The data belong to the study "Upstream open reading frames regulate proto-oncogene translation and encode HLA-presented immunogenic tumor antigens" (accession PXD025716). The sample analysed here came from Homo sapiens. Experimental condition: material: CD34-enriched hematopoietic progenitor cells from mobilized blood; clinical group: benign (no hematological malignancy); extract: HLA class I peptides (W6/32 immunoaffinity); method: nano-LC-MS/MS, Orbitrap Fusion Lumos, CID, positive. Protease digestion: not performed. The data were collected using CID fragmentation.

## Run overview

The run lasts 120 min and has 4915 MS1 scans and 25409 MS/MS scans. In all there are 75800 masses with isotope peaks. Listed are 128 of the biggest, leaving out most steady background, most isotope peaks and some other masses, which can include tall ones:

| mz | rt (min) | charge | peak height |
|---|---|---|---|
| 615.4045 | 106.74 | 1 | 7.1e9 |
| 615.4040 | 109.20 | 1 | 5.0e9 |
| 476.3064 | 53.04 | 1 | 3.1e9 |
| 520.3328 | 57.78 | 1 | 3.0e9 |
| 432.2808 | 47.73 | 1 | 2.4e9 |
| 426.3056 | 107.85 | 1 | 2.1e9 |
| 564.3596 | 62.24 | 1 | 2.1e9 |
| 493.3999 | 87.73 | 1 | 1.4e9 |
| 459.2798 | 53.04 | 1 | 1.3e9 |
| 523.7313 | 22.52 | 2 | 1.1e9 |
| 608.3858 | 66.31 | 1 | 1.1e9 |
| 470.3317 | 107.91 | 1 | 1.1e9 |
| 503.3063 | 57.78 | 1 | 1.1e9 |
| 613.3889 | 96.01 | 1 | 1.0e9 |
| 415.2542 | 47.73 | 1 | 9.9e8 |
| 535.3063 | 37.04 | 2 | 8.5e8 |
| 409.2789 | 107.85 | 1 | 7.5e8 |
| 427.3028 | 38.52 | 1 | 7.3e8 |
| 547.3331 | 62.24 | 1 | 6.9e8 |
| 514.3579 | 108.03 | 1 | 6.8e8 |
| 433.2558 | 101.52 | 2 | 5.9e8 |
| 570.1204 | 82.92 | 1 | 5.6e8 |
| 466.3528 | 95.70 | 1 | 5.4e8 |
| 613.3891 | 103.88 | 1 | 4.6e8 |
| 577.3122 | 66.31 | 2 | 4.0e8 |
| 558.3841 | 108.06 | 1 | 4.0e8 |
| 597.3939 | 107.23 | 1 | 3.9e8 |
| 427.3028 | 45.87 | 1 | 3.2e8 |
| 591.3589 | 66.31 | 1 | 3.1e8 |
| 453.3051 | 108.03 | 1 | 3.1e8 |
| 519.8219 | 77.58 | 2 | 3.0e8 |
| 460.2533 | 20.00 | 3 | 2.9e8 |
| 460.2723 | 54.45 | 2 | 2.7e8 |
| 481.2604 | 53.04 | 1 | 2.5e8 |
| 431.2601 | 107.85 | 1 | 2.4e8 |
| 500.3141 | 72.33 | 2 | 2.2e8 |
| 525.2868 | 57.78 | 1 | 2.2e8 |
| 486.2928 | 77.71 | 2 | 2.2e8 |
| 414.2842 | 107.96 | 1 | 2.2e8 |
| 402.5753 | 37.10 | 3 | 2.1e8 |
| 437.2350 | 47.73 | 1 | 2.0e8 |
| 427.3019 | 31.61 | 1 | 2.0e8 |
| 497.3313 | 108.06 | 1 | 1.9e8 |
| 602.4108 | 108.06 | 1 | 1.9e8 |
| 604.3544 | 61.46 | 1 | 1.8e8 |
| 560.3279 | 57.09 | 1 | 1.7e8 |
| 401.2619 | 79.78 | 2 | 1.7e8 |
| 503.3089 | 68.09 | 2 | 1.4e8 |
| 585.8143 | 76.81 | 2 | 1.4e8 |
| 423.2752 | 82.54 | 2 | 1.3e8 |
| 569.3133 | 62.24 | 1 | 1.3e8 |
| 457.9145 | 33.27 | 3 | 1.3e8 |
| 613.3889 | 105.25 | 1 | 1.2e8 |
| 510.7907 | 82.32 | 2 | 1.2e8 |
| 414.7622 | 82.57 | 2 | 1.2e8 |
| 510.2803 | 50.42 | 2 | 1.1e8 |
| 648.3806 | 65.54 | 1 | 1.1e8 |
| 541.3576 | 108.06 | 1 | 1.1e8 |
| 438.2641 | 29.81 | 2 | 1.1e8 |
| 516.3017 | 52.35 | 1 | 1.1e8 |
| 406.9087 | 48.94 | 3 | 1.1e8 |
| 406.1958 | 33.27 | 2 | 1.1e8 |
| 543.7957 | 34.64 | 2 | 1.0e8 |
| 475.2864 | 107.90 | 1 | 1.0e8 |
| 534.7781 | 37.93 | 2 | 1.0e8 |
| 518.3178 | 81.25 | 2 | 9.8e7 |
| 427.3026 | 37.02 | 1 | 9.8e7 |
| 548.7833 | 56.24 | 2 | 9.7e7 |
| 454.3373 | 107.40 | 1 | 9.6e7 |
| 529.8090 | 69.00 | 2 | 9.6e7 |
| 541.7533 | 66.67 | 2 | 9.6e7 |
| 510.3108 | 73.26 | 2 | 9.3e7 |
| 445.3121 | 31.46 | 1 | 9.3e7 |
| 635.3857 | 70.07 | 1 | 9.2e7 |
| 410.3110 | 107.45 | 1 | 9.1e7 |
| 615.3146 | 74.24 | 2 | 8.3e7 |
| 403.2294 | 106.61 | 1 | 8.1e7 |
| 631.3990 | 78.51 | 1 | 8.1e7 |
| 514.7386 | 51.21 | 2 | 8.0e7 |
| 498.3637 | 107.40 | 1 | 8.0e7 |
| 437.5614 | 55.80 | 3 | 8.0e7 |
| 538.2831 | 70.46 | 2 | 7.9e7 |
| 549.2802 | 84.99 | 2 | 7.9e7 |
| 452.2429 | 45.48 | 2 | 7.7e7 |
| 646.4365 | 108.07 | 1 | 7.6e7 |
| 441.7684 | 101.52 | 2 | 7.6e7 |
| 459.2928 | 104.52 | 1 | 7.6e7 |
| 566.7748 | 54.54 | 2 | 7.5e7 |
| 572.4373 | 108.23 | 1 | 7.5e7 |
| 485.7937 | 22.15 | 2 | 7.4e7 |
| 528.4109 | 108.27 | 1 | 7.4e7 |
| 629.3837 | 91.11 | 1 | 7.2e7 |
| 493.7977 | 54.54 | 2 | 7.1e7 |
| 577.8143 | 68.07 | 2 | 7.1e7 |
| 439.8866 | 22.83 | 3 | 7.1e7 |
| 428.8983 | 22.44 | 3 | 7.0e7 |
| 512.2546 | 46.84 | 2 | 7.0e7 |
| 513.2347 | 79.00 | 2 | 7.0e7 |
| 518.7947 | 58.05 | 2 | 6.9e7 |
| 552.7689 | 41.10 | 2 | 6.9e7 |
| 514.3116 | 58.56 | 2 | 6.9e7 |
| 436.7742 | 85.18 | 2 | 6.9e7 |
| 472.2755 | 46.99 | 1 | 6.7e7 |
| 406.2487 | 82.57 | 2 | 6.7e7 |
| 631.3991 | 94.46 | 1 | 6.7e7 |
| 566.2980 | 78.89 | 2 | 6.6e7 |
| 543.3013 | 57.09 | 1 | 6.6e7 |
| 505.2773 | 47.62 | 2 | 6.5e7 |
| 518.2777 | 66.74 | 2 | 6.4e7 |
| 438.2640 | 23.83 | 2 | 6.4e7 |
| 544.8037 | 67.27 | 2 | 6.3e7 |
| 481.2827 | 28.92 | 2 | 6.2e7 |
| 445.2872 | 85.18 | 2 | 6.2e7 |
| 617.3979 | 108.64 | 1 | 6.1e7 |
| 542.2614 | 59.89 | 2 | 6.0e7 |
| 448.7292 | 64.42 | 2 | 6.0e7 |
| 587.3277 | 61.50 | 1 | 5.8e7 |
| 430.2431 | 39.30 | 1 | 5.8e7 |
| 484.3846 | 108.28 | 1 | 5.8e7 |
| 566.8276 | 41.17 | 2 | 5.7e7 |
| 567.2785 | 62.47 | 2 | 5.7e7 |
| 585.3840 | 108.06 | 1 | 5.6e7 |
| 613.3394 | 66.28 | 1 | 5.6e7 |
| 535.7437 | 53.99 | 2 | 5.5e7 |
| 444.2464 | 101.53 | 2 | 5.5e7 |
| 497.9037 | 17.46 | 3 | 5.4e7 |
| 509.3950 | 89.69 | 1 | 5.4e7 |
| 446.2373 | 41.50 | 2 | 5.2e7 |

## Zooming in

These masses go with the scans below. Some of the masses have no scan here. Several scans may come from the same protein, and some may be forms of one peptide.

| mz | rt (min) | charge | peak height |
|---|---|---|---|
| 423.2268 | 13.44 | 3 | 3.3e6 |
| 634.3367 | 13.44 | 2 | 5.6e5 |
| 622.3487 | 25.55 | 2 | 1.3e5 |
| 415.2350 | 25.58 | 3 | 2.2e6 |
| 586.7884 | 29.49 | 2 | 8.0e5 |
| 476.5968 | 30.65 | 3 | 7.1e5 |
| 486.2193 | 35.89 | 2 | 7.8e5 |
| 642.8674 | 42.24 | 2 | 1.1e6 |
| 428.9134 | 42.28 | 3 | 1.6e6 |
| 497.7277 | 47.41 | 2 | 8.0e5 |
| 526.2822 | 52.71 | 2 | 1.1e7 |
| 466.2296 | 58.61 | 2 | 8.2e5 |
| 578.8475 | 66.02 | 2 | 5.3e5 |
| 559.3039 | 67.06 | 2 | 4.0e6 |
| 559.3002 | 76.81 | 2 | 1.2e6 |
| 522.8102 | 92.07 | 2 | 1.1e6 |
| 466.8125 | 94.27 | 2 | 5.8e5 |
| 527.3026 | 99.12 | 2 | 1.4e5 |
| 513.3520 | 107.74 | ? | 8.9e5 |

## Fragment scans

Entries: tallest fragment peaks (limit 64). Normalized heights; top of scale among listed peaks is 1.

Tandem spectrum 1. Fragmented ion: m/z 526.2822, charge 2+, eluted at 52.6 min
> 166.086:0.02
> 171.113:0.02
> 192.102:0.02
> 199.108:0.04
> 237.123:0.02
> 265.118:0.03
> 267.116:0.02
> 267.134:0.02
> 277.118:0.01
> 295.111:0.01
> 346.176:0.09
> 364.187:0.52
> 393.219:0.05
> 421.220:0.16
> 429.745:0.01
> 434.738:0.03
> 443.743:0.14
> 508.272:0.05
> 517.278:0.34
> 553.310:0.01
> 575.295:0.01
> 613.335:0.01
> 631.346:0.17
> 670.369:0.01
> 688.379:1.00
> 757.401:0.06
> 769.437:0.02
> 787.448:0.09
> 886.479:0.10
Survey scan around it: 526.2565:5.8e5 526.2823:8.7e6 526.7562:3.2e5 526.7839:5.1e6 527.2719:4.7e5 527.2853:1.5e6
Fragment ions: y_1 (166.086), y_2 (267.134), y_3 (364.187), y_6 (631.346), y_7 (787.448), b_2 (265.118), b_3 (421.220), b_5 (575.295), b_6 (688.379), b_7²⁺ (393.219), b_8 (886.479), b_8²⁺ (443.743), y_3-H2O (346.176), y_6-H2O (613.335), y_7-H2O (769.437), b_6-H2O (670.369), b_8-H2O²⁺ (434.738), a_2 (237.123), parent-H2O²⁺ (517.278), GL internal (171.113), PT internal (199.108)
Peptide candidates:
- YTRPGLPTF | 99%
Protein: Zinc finger protein 512 (ZNF512, Q96ME7)

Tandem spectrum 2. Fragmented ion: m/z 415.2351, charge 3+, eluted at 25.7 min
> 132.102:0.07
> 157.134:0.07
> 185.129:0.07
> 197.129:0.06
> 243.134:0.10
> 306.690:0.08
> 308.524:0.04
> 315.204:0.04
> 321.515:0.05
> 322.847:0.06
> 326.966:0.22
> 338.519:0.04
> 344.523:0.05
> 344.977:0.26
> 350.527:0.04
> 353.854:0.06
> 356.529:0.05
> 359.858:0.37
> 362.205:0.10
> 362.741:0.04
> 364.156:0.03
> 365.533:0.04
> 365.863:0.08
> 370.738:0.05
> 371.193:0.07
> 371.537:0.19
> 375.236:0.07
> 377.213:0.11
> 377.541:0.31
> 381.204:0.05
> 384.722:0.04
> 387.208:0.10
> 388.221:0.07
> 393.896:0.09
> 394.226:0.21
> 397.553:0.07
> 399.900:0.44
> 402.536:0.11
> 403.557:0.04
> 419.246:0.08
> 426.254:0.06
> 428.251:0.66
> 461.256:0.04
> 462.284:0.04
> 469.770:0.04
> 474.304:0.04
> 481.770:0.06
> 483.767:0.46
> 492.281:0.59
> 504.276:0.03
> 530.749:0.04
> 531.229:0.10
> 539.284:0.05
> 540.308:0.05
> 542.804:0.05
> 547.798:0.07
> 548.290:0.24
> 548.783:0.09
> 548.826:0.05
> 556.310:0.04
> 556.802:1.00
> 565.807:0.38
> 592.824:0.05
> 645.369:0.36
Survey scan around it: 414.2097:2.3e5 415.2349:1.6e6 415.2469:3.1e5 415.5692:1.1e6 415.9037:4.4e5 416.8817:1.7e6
Fragment ions: y_1 (132.102), b_4²⁺ (306.690), b_5²⁺ (370.738), b_6²⁺ (428.251), b_7²⁺ (492.281), b_8²⁺ (556.802), y_2-H2O (243.134), y_3-H2O (371.193), b_6-H2O²⁺ (419.246), b_7-NH3²⁺ (483.767), b_8-H2O²⁺ (547.798), b_8-NH3²⁺ (548.290)
Peptide candidates:
- RRWLKDQEL | 99%
Protein: NADH dehydrogenase [ubiquinone] 1 beta subcomplex subunit 6 (NDUFB6, O95139)

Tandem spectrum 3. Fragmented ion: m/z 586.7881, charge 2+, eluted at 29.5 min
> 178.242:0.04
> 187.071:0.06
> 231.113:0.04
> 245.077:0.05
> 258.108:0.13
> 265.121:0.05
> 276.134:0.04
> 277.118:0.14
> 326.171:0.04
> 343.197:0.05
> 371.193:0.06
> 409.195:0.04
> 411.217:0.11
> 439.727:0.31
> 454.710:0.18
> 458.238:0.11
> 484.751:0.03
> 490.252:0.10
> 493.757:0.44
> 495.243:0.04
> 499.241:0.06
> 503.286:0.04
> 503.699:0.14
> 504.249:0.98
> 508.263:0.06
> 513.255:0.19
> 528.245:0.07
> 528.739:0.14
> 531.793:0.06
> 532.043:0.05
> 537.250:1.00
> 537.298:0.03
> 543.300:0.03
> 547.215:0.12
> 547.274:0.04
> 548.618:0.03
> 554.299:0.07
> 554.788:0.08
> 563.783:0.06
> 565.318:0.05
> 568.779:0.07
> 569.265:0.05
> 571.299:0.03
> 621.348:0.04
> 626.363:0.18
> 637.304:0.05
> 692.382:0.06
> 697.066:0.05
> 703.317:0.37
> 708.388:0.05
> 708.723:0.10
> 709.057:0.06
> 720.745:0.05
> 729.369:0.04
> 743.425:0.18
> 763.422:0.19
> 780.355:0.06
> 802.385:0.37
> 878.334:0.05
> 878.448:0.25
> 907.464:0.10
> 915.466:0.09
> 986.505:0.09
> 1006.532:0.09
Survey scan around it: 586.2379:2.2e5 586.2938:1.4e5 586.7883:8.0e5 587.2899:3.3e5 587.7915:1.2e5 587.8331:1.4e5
Fragment ions: y_4 (547.215), y_5 (703.317), y_6 (802.385), y_7 (915.466), y_7²⁺ (458.238), y_8 (986.505), y_8²⁺ (493.757), b_2 (187.071), b_3 (258.108), b_4 (371.193), b_6 (626.363), b_7 (763.422), b_8 (878.448), b_8²⁺ (439.727), b_9²⁺ (504.249), y_2-H2O (277.118), y_8-H2O²⁺ (484.751), b_9-H2O²⁺ (495.243), a_4 (343.197), DE internal (245.077), RHD internal (409.195), VRHD internal (508.263)
Peptide candidates:
- GEALVRHDEF | 99%
Protein: Calumenin (CALU, O43852)

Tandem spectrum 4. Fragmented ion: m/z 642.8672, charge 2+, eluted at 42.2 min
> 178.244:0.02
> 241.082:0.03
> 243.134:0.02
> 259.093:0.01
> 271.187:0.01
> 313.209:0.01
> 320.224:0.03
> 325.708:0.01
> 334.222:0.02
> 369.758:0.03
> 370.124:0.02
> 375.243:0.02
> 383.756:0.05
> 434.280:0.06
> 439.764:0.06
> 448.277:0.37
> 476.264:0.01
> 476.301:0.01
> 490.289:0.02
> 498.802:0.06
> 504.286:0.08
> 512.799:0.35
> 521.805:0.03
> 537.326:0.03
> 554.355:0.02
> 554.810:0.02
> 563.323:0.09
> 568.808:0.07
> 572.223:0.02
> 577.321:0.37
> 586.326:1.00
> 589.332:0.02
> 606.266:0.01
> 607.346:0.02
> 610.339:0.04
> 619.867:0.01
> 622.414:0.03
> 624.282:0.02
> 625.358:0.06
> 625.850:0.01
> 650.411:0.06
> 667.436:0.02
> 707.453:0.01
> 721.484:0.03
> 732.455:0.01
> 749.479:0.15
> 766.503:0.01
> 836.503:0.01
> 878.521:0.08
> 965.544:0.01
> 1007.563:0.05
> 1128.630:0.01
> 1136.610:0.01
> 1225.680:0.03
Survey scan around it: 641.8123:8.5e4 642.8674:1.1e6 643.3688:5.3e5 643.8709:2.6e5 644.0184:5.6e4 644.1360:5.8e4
Fragment ions: y_9 (1128.630), b_2 (313.209), b_4 (554.355), b_5 (667.436), b_5²⁺ (334.222), b_6 (766.503), b_6²⁺ (383.756), b_7²⁺ (448.277), b_8²⁺ (512.799), b_9²⁺ (577.321), y_2-H2O (243.134), b_4-NH3 (537.326), b_5-NH3 (650.411), b_5-NH3²⁺ (325.708), b_6-NH3 (749.479), b_6-NH3²⁺ (375.243), b_7-NH3 (878.521), b_7-NH3²⁺ (439.764), b_8-NH3 (1007.563), b_8-NH3²⁺ (504.286), b_9-NH3 (1136.610), b_9-NH3²⁺ (568.808), EE-H2O internal (241.082), EE internal (259.093)
Peptide candidates:
- RRIQLVEEEL | 99%
Protein: Tropomyosin alpha-4 chain (TPM4, P67936) (or a close relative)

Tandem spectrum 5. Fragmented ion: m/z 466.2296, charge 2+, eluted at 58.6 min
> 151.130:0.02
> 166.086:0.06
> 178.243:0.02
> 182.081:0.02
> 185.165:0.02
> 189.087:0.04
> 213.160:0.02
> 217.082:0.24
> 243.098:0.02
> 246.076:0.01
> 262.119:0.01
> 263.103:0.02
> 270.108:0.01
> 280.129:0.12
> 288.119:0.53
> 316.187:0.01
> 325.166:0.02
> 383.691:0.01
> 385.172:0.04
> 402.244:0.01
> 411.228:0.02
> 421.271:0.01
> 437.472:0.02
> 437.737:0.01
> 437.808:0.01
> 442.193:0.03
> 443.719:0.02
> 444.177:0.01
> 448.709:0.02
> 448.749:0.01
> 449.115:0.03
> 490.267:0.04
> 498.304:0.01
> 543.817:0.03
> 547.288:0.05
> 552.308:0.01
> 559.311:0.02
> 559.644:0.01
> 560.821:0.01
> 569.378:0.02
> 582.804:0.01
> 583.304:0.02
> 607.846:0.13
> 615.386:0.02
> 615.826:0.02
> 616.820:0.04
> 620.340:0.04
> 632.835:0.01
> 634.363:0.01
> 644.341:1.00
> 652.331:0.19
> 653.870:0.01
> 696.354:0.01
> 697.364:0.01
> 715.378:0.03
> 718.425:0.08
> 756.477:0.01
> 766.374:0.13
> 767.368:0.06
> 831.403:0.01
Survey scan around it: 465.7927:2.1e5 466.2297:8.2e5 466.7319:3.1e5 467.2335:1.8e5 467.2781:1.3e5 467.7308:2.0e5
Fragment ions: y_1 (166.086), y_2 (280.129), y_4 (490.267), y_5 (547.288), y_6 (644.341), y_7 (715.378), b_2 (217.082), b_3 (288.119), b_4 (385.172), b_5 (442.193), b_7 (652.331), b_8 (766.374), y_2-H2O (262.119), y_2-NH3 (263.103), b_3-H2O (270.108), a_2 (189.087)
Peptide candidates:
- SEAPGPINF | 99%
Protein: Myosin regulatory light polypeptide 9 (MYL9, P24844)

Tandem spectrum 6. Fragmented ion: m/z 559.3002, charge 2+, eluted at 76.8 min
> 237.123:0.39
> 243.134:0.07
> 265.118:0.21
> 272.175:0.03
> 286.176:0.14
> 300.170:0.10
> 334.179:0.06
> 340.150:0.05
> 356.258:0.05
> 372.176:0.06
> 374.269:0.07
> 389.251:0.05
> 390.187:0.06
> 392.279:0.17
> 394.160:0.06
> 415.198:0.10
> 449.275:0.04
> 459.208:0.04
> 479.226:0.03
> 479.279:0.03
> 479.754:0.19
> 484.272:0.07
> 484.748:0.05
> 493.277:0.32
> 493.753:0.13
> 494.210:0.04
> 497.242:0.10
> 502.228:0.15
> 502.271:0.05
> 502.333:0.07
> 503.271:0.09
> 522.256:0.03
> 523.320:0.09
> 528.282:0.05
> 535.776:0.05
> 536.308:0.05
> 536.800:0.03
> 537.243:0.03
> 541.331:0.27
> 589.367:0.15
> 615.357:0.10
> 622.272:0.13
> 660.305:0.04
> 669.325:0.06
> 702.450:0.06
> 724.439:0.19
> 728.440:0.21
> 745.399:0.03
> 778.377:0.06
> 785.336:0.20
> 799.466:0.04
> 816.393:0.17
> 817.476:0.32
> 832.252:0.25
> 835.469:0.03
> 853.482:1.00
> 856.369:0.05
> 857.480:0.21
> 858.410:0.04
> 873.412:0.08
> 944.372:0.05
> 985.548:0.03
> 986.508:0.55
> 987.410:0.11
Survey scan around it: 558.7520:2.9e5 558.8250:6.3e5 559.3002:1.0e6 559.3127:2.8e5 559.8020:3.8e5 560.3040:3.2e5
Fragment ions: y_4 (449.275), y_6 (724.439), y_7 (853.482), b_2 (265.118), b_3 (394.160), b_4 (522.256), b_5 (669.325), b_6 (816.393), b_7 (873.412), b_8 (986.508), b_8²⁺ (493.753), y_7-H2O (835.469), b_8-H2O²⁺ (484.748), a_2 (237.123)
Peptide candidates:
- TYEKFFGLL | 99%
Protein: Pre-mRNA-splicing factor CWC22 homolog (CWC22, Q9HCG8)
Looks chimeric with: SEIEYYAML/2 at m/z 559.76, with y_3 (334.179), b_4 (459.208), y_4 (497.242), b_5 (622.272), y_5 (660.305), b_6 (785.336), b_7 (856.369), b_8 (987.410)

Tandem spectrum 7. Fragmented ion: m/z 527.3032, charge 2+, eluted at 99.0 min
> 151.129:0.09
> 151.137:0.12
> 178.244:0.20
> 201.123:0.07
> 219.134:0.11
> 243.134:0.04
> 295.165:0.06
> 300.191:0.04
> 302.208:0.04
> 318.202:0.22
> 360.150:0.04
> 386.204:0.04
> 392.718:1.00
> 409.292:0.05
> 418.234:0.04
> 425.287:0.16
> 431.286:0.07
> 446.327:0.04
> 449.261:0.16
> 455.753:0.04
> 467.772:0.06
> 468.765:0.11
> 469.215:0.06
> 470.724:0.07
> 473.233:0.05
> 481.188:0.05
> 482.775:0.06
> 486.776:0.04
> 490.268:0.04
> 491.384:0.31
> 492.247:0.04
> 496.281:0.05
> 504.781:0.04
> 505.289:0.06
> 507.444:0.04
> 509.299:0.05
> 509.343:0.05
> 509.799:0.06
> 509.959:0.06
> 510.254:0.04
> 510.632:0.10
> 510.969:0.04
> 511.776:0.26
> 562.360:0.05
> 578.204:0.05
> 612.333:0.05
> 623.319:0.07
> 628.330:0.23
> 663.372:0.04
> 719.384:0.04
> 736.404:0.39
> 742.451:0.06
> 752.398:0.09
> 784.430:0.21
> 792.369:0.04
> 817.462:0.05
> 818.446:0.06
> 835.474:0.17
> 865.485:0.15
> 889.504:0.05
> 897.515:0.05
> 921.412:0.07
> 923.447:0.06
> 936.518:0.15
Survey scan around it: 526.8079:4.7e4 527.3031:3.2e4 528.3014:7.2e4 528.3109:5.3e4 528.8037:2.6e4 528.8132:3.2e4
Fragment ions: y_2 (219.134), y_3 (318.202), y_4 (431.286), b_5 (623.319), b_6 (736.404), b_7 (835.474), b_8 (936.518), y_2-H2O (201.123), y_3-H2O (300.191), b_7-H2O (817.462), b_7-NH3 (818.446)
Peptide candidates:
- TIFNFIVTV | 98%
Protein: Vacuolar ATPase assembly protein VMA12 (VMA12, Q8N511)
Looks chimeric with: SIYQFLIAV/2 at m/z 527.30, with y_3 (302.208), b_4 (492.247), y_5 (562.360), b_6 (752.398), b_7 (865.485)

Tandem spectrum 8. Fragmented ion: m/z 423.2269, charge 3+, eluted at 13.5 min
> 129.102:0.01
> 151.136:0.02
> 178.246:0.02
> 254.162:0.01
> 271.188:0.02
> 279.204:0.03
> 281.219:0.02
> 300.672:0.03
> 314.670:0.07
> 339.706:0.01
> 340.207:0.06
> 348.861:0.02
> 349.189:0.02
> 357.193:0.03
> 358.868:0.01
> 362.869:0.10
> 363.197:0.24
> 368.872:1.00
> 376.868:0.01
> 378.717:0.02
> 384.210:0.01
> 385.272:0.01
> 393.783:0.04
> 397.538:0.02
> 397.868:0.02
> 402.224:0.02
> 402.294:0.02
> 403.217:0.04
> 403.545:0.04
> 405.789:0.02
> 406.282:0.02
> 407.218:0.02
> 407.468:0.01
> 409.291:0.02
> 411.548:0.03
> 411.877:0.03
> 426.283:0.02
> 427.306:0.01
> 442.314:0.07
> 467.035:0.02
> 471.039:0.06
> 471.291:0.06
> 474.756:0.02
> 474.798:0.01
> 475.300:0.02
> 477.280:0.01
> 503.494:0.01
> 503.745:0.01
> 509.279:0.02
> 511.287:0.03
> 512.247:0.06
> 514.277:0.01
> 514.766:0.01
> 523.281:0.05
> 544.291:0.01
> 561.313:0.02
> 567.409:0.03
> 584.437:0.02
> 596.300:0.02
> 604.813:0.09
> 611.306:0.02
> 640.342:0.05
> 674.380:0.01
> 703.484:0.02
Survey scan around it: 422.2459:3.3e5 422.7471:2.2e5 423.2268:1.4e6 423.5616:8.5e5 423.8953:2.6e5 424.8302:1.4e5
Fragment ions: y_4 (512.247), y_5 (640.342), b_4²⁺ (314.670), b_5²⁺ (378.717), b_4-NH3 (611.306), a_3 (471.291)
Peptide candidates:
- RRWEKSSRY | 90%
Protein: Pre-mRNA-splicing factor CWC22 homolog (CWC22, Q9HCG8)

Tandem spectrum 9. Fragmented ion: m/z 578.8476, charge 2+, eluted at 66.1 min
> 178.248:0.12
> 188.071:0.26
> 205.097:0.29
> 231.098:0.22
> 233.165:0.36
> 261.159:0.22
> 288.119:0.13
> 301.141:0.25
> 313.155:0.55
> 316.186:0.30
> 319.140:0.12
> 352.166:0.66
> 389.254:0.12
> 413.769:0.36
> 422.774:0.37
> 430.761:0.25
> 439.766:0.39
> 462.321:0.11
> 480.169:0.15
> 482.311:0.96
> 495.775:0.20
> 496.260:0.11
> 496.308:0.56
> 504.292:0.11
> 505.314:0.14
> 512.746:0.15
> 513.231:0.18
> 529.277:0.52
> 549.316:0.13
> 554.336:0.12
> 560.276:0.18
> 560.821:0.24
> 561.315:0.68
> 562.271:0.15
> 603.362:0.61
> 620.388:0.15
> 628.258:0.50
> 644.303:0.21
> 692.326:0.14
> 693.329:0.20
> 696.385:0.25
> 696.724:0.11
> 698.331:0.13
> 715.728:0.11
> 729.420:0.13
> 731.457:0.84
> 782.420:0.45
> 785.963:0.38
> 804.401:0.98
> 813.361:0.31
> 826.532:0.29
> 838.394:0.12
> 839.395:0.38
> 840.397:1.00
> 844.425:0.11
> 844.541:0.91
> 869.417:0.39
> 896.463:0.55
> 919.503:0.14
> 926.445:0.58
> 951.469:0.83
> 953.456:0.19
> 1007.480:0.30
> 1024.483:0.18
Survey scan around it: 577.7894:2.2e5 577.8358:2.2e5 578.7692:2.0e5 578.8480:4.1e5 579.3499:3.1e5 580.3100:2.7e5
Fragment ions: y_2 (313.155), y_4 (554.336), b_4 (504.292), b_5 (603.362), b_6 (731.457), b_7 (844.541), b_7²⁺ (422.774), b_8²⁺ (496.308), b_7-H2O (826.532), b_7-H2O²⁺ (413.769), KIF internal (389.254)
Peptide candidates:
- SRIFVKIFF | 99%
Protein: Pre-mRNA-splicing factor CWC22 homolog (CWC22, Q9HCG8)

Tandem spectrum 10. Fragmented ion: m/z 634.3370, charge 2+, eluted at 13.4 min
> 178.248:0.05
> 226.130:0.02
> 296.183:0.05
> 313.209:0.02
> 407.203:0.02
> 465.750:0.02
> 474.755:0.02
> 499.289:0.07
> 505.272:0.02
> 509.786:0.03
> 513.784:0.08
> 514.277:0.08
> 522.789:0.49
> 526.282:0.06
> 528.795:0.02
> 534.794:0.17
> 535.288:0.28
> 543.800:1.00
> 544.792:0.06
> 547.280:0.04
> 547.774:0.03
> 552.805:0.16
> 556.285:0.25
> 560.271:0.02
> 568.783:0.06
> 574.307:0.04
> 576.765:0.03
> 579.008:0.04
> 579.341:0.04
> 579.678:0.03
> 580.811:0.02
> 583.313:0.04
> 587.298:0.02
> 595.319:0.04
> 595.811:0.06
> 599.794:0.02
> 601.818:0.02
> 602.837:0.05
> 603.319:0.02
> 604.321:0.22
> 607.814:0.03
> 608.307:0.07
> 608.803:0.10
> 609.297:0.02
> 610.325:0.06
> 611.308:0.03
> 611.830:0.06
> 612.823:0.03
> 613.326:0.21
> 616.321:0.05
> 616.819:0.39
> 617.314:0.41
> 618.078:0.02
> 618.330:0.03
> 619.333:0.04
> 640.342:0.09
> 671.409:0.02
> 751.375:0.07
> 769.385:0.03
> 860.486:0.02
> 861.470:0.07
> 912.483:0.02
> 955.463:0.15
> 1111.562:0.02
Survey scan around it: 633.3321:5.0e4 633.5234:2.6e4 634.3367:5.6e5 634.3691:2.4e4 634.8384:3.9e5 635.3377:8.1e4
Fragment ions: y_5 (640.342), y_6 (769.385), y_7 (955.463), y_8 (1111.562), y_8²⁺ (556.285), b_2 (313.209), b_3 (499.289), b_7²⁺ (465.750), b_8²⁺ (543.800), y_3-H2O (407.203), y_6-H2O (751.375), y_8-H2O²⁺ (547.280), y_8-NH3²⁺ (547.774), b_2-NH3 (296.183), b_4-H2O (610.325), b_4-NH3 (611.308), b_7-H2O (912.483), b_8-H2O²⁺ (534.794), b_8-NH3²⁺ (535.288)
Peptide candidates:
- RRWEKSSRY | 99%
Protein: Pre-mRNA-splicing factor CWC22 homolog (CWC22, Q9HCG8)

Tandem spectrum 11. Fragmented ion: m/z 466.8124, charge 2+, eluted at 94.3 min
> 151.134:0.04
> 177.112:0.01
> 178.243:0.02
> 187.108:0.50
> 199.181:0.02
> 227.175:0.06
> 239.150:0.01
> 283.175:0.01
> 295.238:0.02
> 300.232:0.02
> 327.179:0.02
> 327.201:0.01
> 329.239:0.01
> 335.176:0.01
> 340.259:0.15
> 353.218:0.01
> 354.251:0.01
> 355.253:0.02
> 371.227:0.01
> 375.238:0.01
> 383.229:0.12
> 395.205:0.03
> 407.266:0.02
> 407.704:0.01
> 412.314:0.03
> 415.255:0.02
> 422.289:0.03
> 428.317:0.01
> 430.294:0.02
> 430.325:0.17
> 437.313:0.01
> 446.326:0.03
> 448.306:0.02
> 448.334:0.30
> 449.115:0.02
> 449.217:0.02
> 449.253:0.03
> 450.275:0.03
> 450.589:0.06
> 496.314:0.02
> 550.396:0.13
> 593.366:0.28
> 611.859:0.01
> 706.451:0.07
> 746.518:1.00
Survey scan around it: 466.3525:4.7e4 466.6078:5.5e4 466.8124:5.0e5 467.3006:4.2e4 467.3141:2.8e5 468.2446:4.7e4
Fragment ions: y_2 (187.108), y_4 (383.229), y_5 (496.314), y_6 (593.366), y_7 (706.451), b_2 (227.175), b_3 (340.259), b_4 (437.313), b_5 (550.396), b_7 (746.518), a_2 (199.181), PLPV internal (407.266)
Peptide candidates:
- LLLPLPVPA | 99%
Protein: Perforin-1 (PRF1, P14222)

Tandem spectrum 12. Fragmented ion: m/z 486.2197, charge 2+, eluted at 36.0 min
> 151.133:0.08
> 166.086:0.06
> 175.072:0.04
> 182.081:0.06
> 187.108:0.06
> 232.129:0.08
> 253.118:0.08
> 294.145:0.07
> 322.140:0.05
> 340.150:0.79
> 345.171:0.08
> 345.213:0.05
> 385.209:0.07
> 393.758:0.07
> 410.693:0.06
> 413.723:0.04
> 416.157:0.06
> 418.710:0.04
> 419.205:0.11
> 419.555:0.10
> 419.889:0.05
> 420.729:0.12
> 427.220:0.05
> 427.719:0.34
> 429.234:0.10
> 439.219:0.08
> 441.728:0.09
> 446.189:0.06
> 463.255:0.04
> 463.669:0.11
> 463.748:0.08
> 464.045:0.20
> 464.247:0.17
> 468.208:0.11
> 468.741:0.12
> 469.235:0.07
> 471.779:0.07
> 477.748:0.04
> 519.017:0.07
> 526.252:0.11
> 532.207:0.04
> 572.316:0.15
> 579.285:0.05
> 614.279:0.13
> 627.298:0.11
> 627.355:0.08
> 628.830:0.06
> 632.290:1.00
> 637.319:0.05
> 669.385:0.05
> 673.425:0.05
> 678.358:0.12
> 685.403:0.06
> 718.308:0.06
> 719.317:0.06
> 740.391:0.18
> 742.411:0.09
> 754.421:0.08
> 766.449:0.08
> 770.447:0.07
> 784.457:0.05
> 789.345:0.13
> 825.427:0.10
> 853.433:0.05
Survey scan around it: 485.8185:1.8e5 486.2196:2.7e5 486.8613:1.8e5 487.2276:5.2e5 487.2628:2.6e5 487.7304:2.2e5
Fragment ions: y_1 (166.086), y_2 (253.118), y_3 (340.150), y_4 (439.219), y_5 (526.252), b_4 (446.189), b_6 (632.290), b_7 (719.317), y_3-H2O (322.140), b_6-H2O (614.279)
Peptide candidates:
- SETQSVSSF | 98%
Protein: SH3 domain-binding protein 5 (SH3BP5, O60239)

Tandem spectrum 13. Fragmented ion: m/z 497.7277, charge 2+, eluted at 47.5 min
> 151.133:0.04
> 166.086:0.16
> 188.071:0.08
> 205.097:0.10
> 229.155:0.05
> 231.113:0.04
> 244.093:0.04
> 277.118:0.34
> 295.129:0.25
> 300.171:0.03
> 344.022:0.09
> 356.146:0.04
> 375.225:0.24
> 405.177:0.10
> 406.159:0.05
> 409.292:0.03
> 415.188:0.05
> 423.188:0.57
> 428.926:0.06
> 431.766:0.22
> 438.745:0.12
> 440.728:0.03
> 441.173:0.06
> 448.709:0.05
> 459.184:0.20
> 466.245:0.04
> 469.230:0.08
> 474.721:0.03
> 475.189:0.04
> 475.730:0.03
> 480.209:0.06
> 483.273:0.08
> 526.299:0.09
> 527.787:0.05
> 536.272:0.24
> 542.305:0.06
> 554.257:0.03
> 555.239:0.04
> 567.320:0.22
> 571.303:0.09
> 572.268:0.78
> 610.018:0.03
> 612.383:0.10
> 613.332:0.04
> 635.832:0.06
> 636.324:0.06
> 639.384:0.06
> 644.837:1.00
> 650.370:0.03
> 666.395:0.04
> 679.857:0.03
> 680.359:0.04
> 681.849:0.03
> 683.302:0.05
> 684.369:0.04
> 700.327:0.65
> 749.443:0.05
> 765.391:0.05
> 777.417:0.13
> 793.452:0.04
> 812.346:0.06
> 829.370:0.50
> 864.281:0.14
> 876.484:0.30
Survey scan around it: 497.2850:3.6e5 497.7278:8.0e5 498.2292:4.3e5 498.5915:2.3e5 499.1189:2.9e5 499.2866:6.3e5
Fragment ions: y_1 (166.086), y_2 (295.129), y_3 (423.188), y_4 (536.272), b_2 (244.093), b_4 (459.184), b_5 (572.268), b_6 (700.327), b_7 (829.370), y_2-H2O (277.118), y_3-H2O (405.177), y_3-NH3 (406.159), b_4-H2O (441.173), b_5-H2O (554.257), b_5-NH3 (555.239), b_6-NH3 (683.302), b_7-NH3 (812.346)
Peptide candidates:
- DQSQIQEF | 99%
Protein: Myosin regulatory light polypeptide 9 (MYL9, P24844) (or a close relative)

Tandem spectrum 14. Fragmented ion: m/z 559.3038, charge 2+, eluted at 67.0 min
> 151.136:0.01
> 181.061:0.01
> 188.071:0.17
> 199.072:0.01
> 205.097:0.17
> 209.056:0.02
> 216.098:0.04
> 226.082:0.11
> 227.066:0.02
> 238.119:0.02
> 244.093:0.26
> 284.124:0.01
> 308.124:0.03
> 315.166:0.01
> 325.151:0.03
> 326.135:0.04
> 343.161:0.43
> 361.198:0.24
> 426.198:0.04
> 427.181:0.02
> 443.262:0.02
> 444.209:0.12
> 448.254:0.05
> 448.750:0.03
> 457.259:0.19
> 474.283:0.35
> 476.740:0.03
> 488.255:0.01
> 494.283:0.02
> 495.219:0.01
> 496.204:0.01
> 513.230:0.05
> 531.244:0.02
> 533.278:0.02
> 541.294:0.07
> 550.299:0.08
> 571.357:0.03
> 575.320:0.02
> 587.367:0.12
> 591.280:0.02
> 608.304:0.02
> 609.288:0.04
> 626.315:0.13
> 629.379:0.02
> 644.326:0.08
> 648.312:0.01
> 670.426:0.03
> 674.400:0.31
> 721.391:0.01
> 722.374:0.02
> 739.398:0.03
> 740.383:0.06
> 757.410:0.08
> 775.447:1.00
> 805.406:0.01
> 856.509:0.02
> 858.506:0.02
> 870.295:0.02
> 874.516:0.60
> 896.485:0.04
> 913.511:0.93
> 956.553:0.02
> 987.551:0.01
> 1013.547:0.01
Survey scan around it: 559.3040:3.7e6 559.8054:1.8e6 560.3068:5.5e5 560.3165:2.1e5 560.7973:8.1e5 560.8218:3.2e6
Fragment ions: y_1 (205.097), y_2 (361.198), y_3 (474.283), y_4 (587.367), y_5 (674.400), y_6 (775.447), y_7 (874.516), b_2 (244.093), b_3 (343.161), b_4 (444.209), b_5 (531.244), b_6 (644.326), b_7 (757.410), b_8 (913.511), b_8²⁺ (457.259), y_7-H2O (856.509), b_2-H2O (226.082), b_2-NH3 (227.066), b_3-H2O (325.151), b_3-NH3 (326.135), b_4-H2O (426.198), b_4-NH3 (427.181), b_5-H2O (513.230), b_6-H2O (626.315), b_7-H2O (739.398), b_7-NH3 (740.383), b_8-NH3 (896.485), b_8-H2O²⁺ (448.254), b_8-NH3²⁺ (448.750), a_2 (216.098), a_3 (315.166), parent-H2O²⁺ (550.299)
Peptide candidates:
- NEVTSILRW | 99%
Protein: Alkaline phosphatase, tissue-nonspecific isozyme (ALPL, P05186)

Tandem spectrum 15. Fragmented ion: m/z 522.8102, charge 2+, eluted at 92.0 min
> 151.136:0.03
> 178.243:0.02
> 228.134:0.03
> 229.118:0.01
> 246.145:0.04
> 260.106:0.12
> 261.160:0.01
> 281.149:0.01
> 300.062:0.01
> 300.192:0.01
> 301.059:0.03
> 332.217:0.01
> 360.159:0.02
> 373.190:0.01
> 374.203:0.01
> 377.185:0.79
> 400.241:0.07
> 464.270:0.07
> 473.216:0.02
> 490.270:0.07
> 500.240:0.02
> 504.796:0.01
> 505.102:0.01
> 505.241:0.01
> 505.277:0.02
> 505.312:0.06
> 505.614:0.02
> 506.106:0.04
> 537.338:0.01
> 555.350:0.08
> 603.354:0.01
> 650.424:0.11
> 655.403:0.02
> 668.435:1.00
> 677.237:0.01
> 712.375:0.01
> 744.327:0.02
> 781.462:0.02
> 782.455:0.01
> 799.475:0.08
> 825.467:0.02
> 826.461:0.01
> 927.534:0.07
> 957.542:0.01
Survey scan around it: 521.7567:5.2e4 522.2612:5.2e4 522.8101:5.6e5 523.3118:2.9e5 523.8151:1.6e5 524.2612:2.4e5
Fragment ions: y_2 (246.145), y_3 (377.185), y_4 (490.270), y_5 (603.354), b_5 (555.350), b_6 (668.435), b_7 (799.475), b_8 (927.534), y_2-H2O (228.134), y_2-NH3 (229.118), y_3-NH3 (360.159), b_5-H2O (537.338), b_6-H2O (650.424), b_7-H2O (781.462), b_7-NH3 (782.455), MQ internal (260.106), IMQ internal (373.190)
Peptide candidates:
- QLSLLIMQV | 99%
Protein: Centromere protein K (CENPK, Q9BS16)

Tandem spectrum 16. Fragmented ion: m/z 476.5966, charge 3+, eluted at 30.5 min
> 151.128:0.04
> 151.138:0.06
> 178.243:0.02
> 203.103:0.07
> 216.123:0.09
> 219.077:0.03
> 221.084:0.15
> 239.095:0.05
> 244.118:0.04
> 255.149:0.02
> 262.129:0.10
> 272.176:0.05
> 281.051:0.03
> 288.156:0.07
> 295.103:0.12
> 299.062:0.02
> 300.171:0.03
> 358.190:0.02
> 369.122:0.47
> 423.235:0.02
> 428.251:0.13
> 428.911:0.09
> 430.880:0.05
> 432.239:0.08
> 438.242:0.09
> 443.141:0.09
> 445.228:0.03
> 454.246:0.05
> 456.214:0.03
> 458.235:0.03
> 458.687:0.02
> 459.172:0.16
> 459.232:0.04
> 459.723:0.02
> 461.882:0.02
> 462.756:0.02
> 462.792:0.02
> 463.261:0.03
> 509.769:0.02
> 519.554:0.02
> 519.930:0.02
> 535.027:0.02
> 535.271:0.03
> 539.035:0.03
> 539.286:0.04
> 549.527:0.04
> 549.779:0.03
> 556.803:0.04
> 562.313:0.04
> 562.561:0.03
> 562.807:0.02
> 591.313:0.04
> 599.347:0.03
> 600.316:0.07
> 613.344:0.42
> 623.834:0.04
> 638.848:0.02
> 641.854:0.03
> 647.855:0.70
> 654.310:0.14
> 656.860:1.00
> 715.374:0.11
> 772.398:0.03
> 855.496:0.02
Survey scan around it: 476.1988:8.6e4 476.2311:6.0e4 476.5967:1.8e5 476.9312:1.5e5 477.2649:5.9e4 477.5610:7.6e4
Fragment ions: y_2 (203.103), y_4 (445.228), b_6 (855.496), b_6²⁺ (428.251), b_8²⁺ (556.803), b_9²⁺ (613.344), b_10²⁺ (656.860), y_9-NH3²⁺ (549.779), b_10-H2O²⁺ (647.855), WL-CO internal (272.176), WL internal (300.171)
Peptide candidates:
- RRWLKDQELSP | 90%
Protein: NADH dehydrogenase [ubiquinone] 1 beta subcomplex subunit 6 (NDUFB6, O95139)

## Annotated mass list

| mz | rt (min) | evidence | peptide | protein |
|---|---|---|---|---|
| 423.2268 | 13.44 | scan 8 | RRWEKSSRY | CWC22 |
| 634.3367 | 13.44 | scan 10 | RRWEKSSRY | CWC22 |
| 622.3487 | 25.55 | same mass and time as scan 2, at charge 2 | RRWLKDQEL | NDUFB6 |
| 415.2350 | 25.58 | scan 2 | RRWLKDQEL | NDUFB6 |
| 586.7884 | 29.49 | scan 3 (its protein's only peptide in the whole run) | GEALVRHDEF | CALU (rests on one peptide) |
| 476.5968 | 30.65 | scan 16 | RRWLKDQELSP | NDUFB6 |
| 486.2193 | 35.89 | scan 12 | SETQSVSSF | SH3BP5 |
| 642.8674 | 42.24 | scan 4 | RRIQLVEEEL | TPM4 (or a close relative) |
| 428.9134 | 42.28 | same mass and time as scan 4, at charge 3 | RRIQLVEEEL | TPM4 (or a close relative) |
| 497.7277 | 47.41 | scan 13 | DQSQIQEF | MYL9 (or a close relative) |
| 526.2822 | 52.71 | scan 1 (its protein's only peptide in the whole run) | YTRPGLPTF | ZNF512 (rests on one peptide) |
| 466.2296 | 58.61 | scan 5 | SEAPGPINF | MYL9 |
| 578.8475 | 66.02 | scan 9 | SRIFVKIFF | CWC22 |
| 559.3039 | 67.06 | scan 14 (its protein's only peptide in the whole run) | NEVTSILRW | ALPL (rests on one peptide) |
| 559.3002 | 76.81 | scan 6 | TYEKFFGLL | CWC22 |
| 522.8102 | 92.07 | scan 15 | QLSLLIMQV | CENPK |
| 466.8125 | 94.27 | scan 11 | LLLPLPVPA | PRF1 |
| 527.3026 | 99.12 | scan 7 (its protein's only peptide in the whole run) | TIFNFIVTV | VMA12 (rests on one peptide) |
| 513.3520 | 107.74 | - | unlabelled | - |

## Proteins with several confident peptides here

- Scans 2 and 16: 2 peptides of NADH dehydrogenase [ubiquinone] 1 beta subcomplex subunit 6 (NDUFB6, O95139). These scans cover residues 20-30 of its 128 residues.
- Scans 5 and 13: 2 peptides of Myosin regulatory light polypeptide 9 (MYL9, P24844). These scans cover residues 27-34 and 75-83 of its 172 residues. 1 of the peptides could also come from a close relative.
- Scans 6, 8, 9 and 10: 3 peptides of Pre-mRNA-splicing factor CWC22 homolog (CWC22, Q9HCG8). These scans cover residues 502-510, 579-587 and 877-885 of its 908 residues.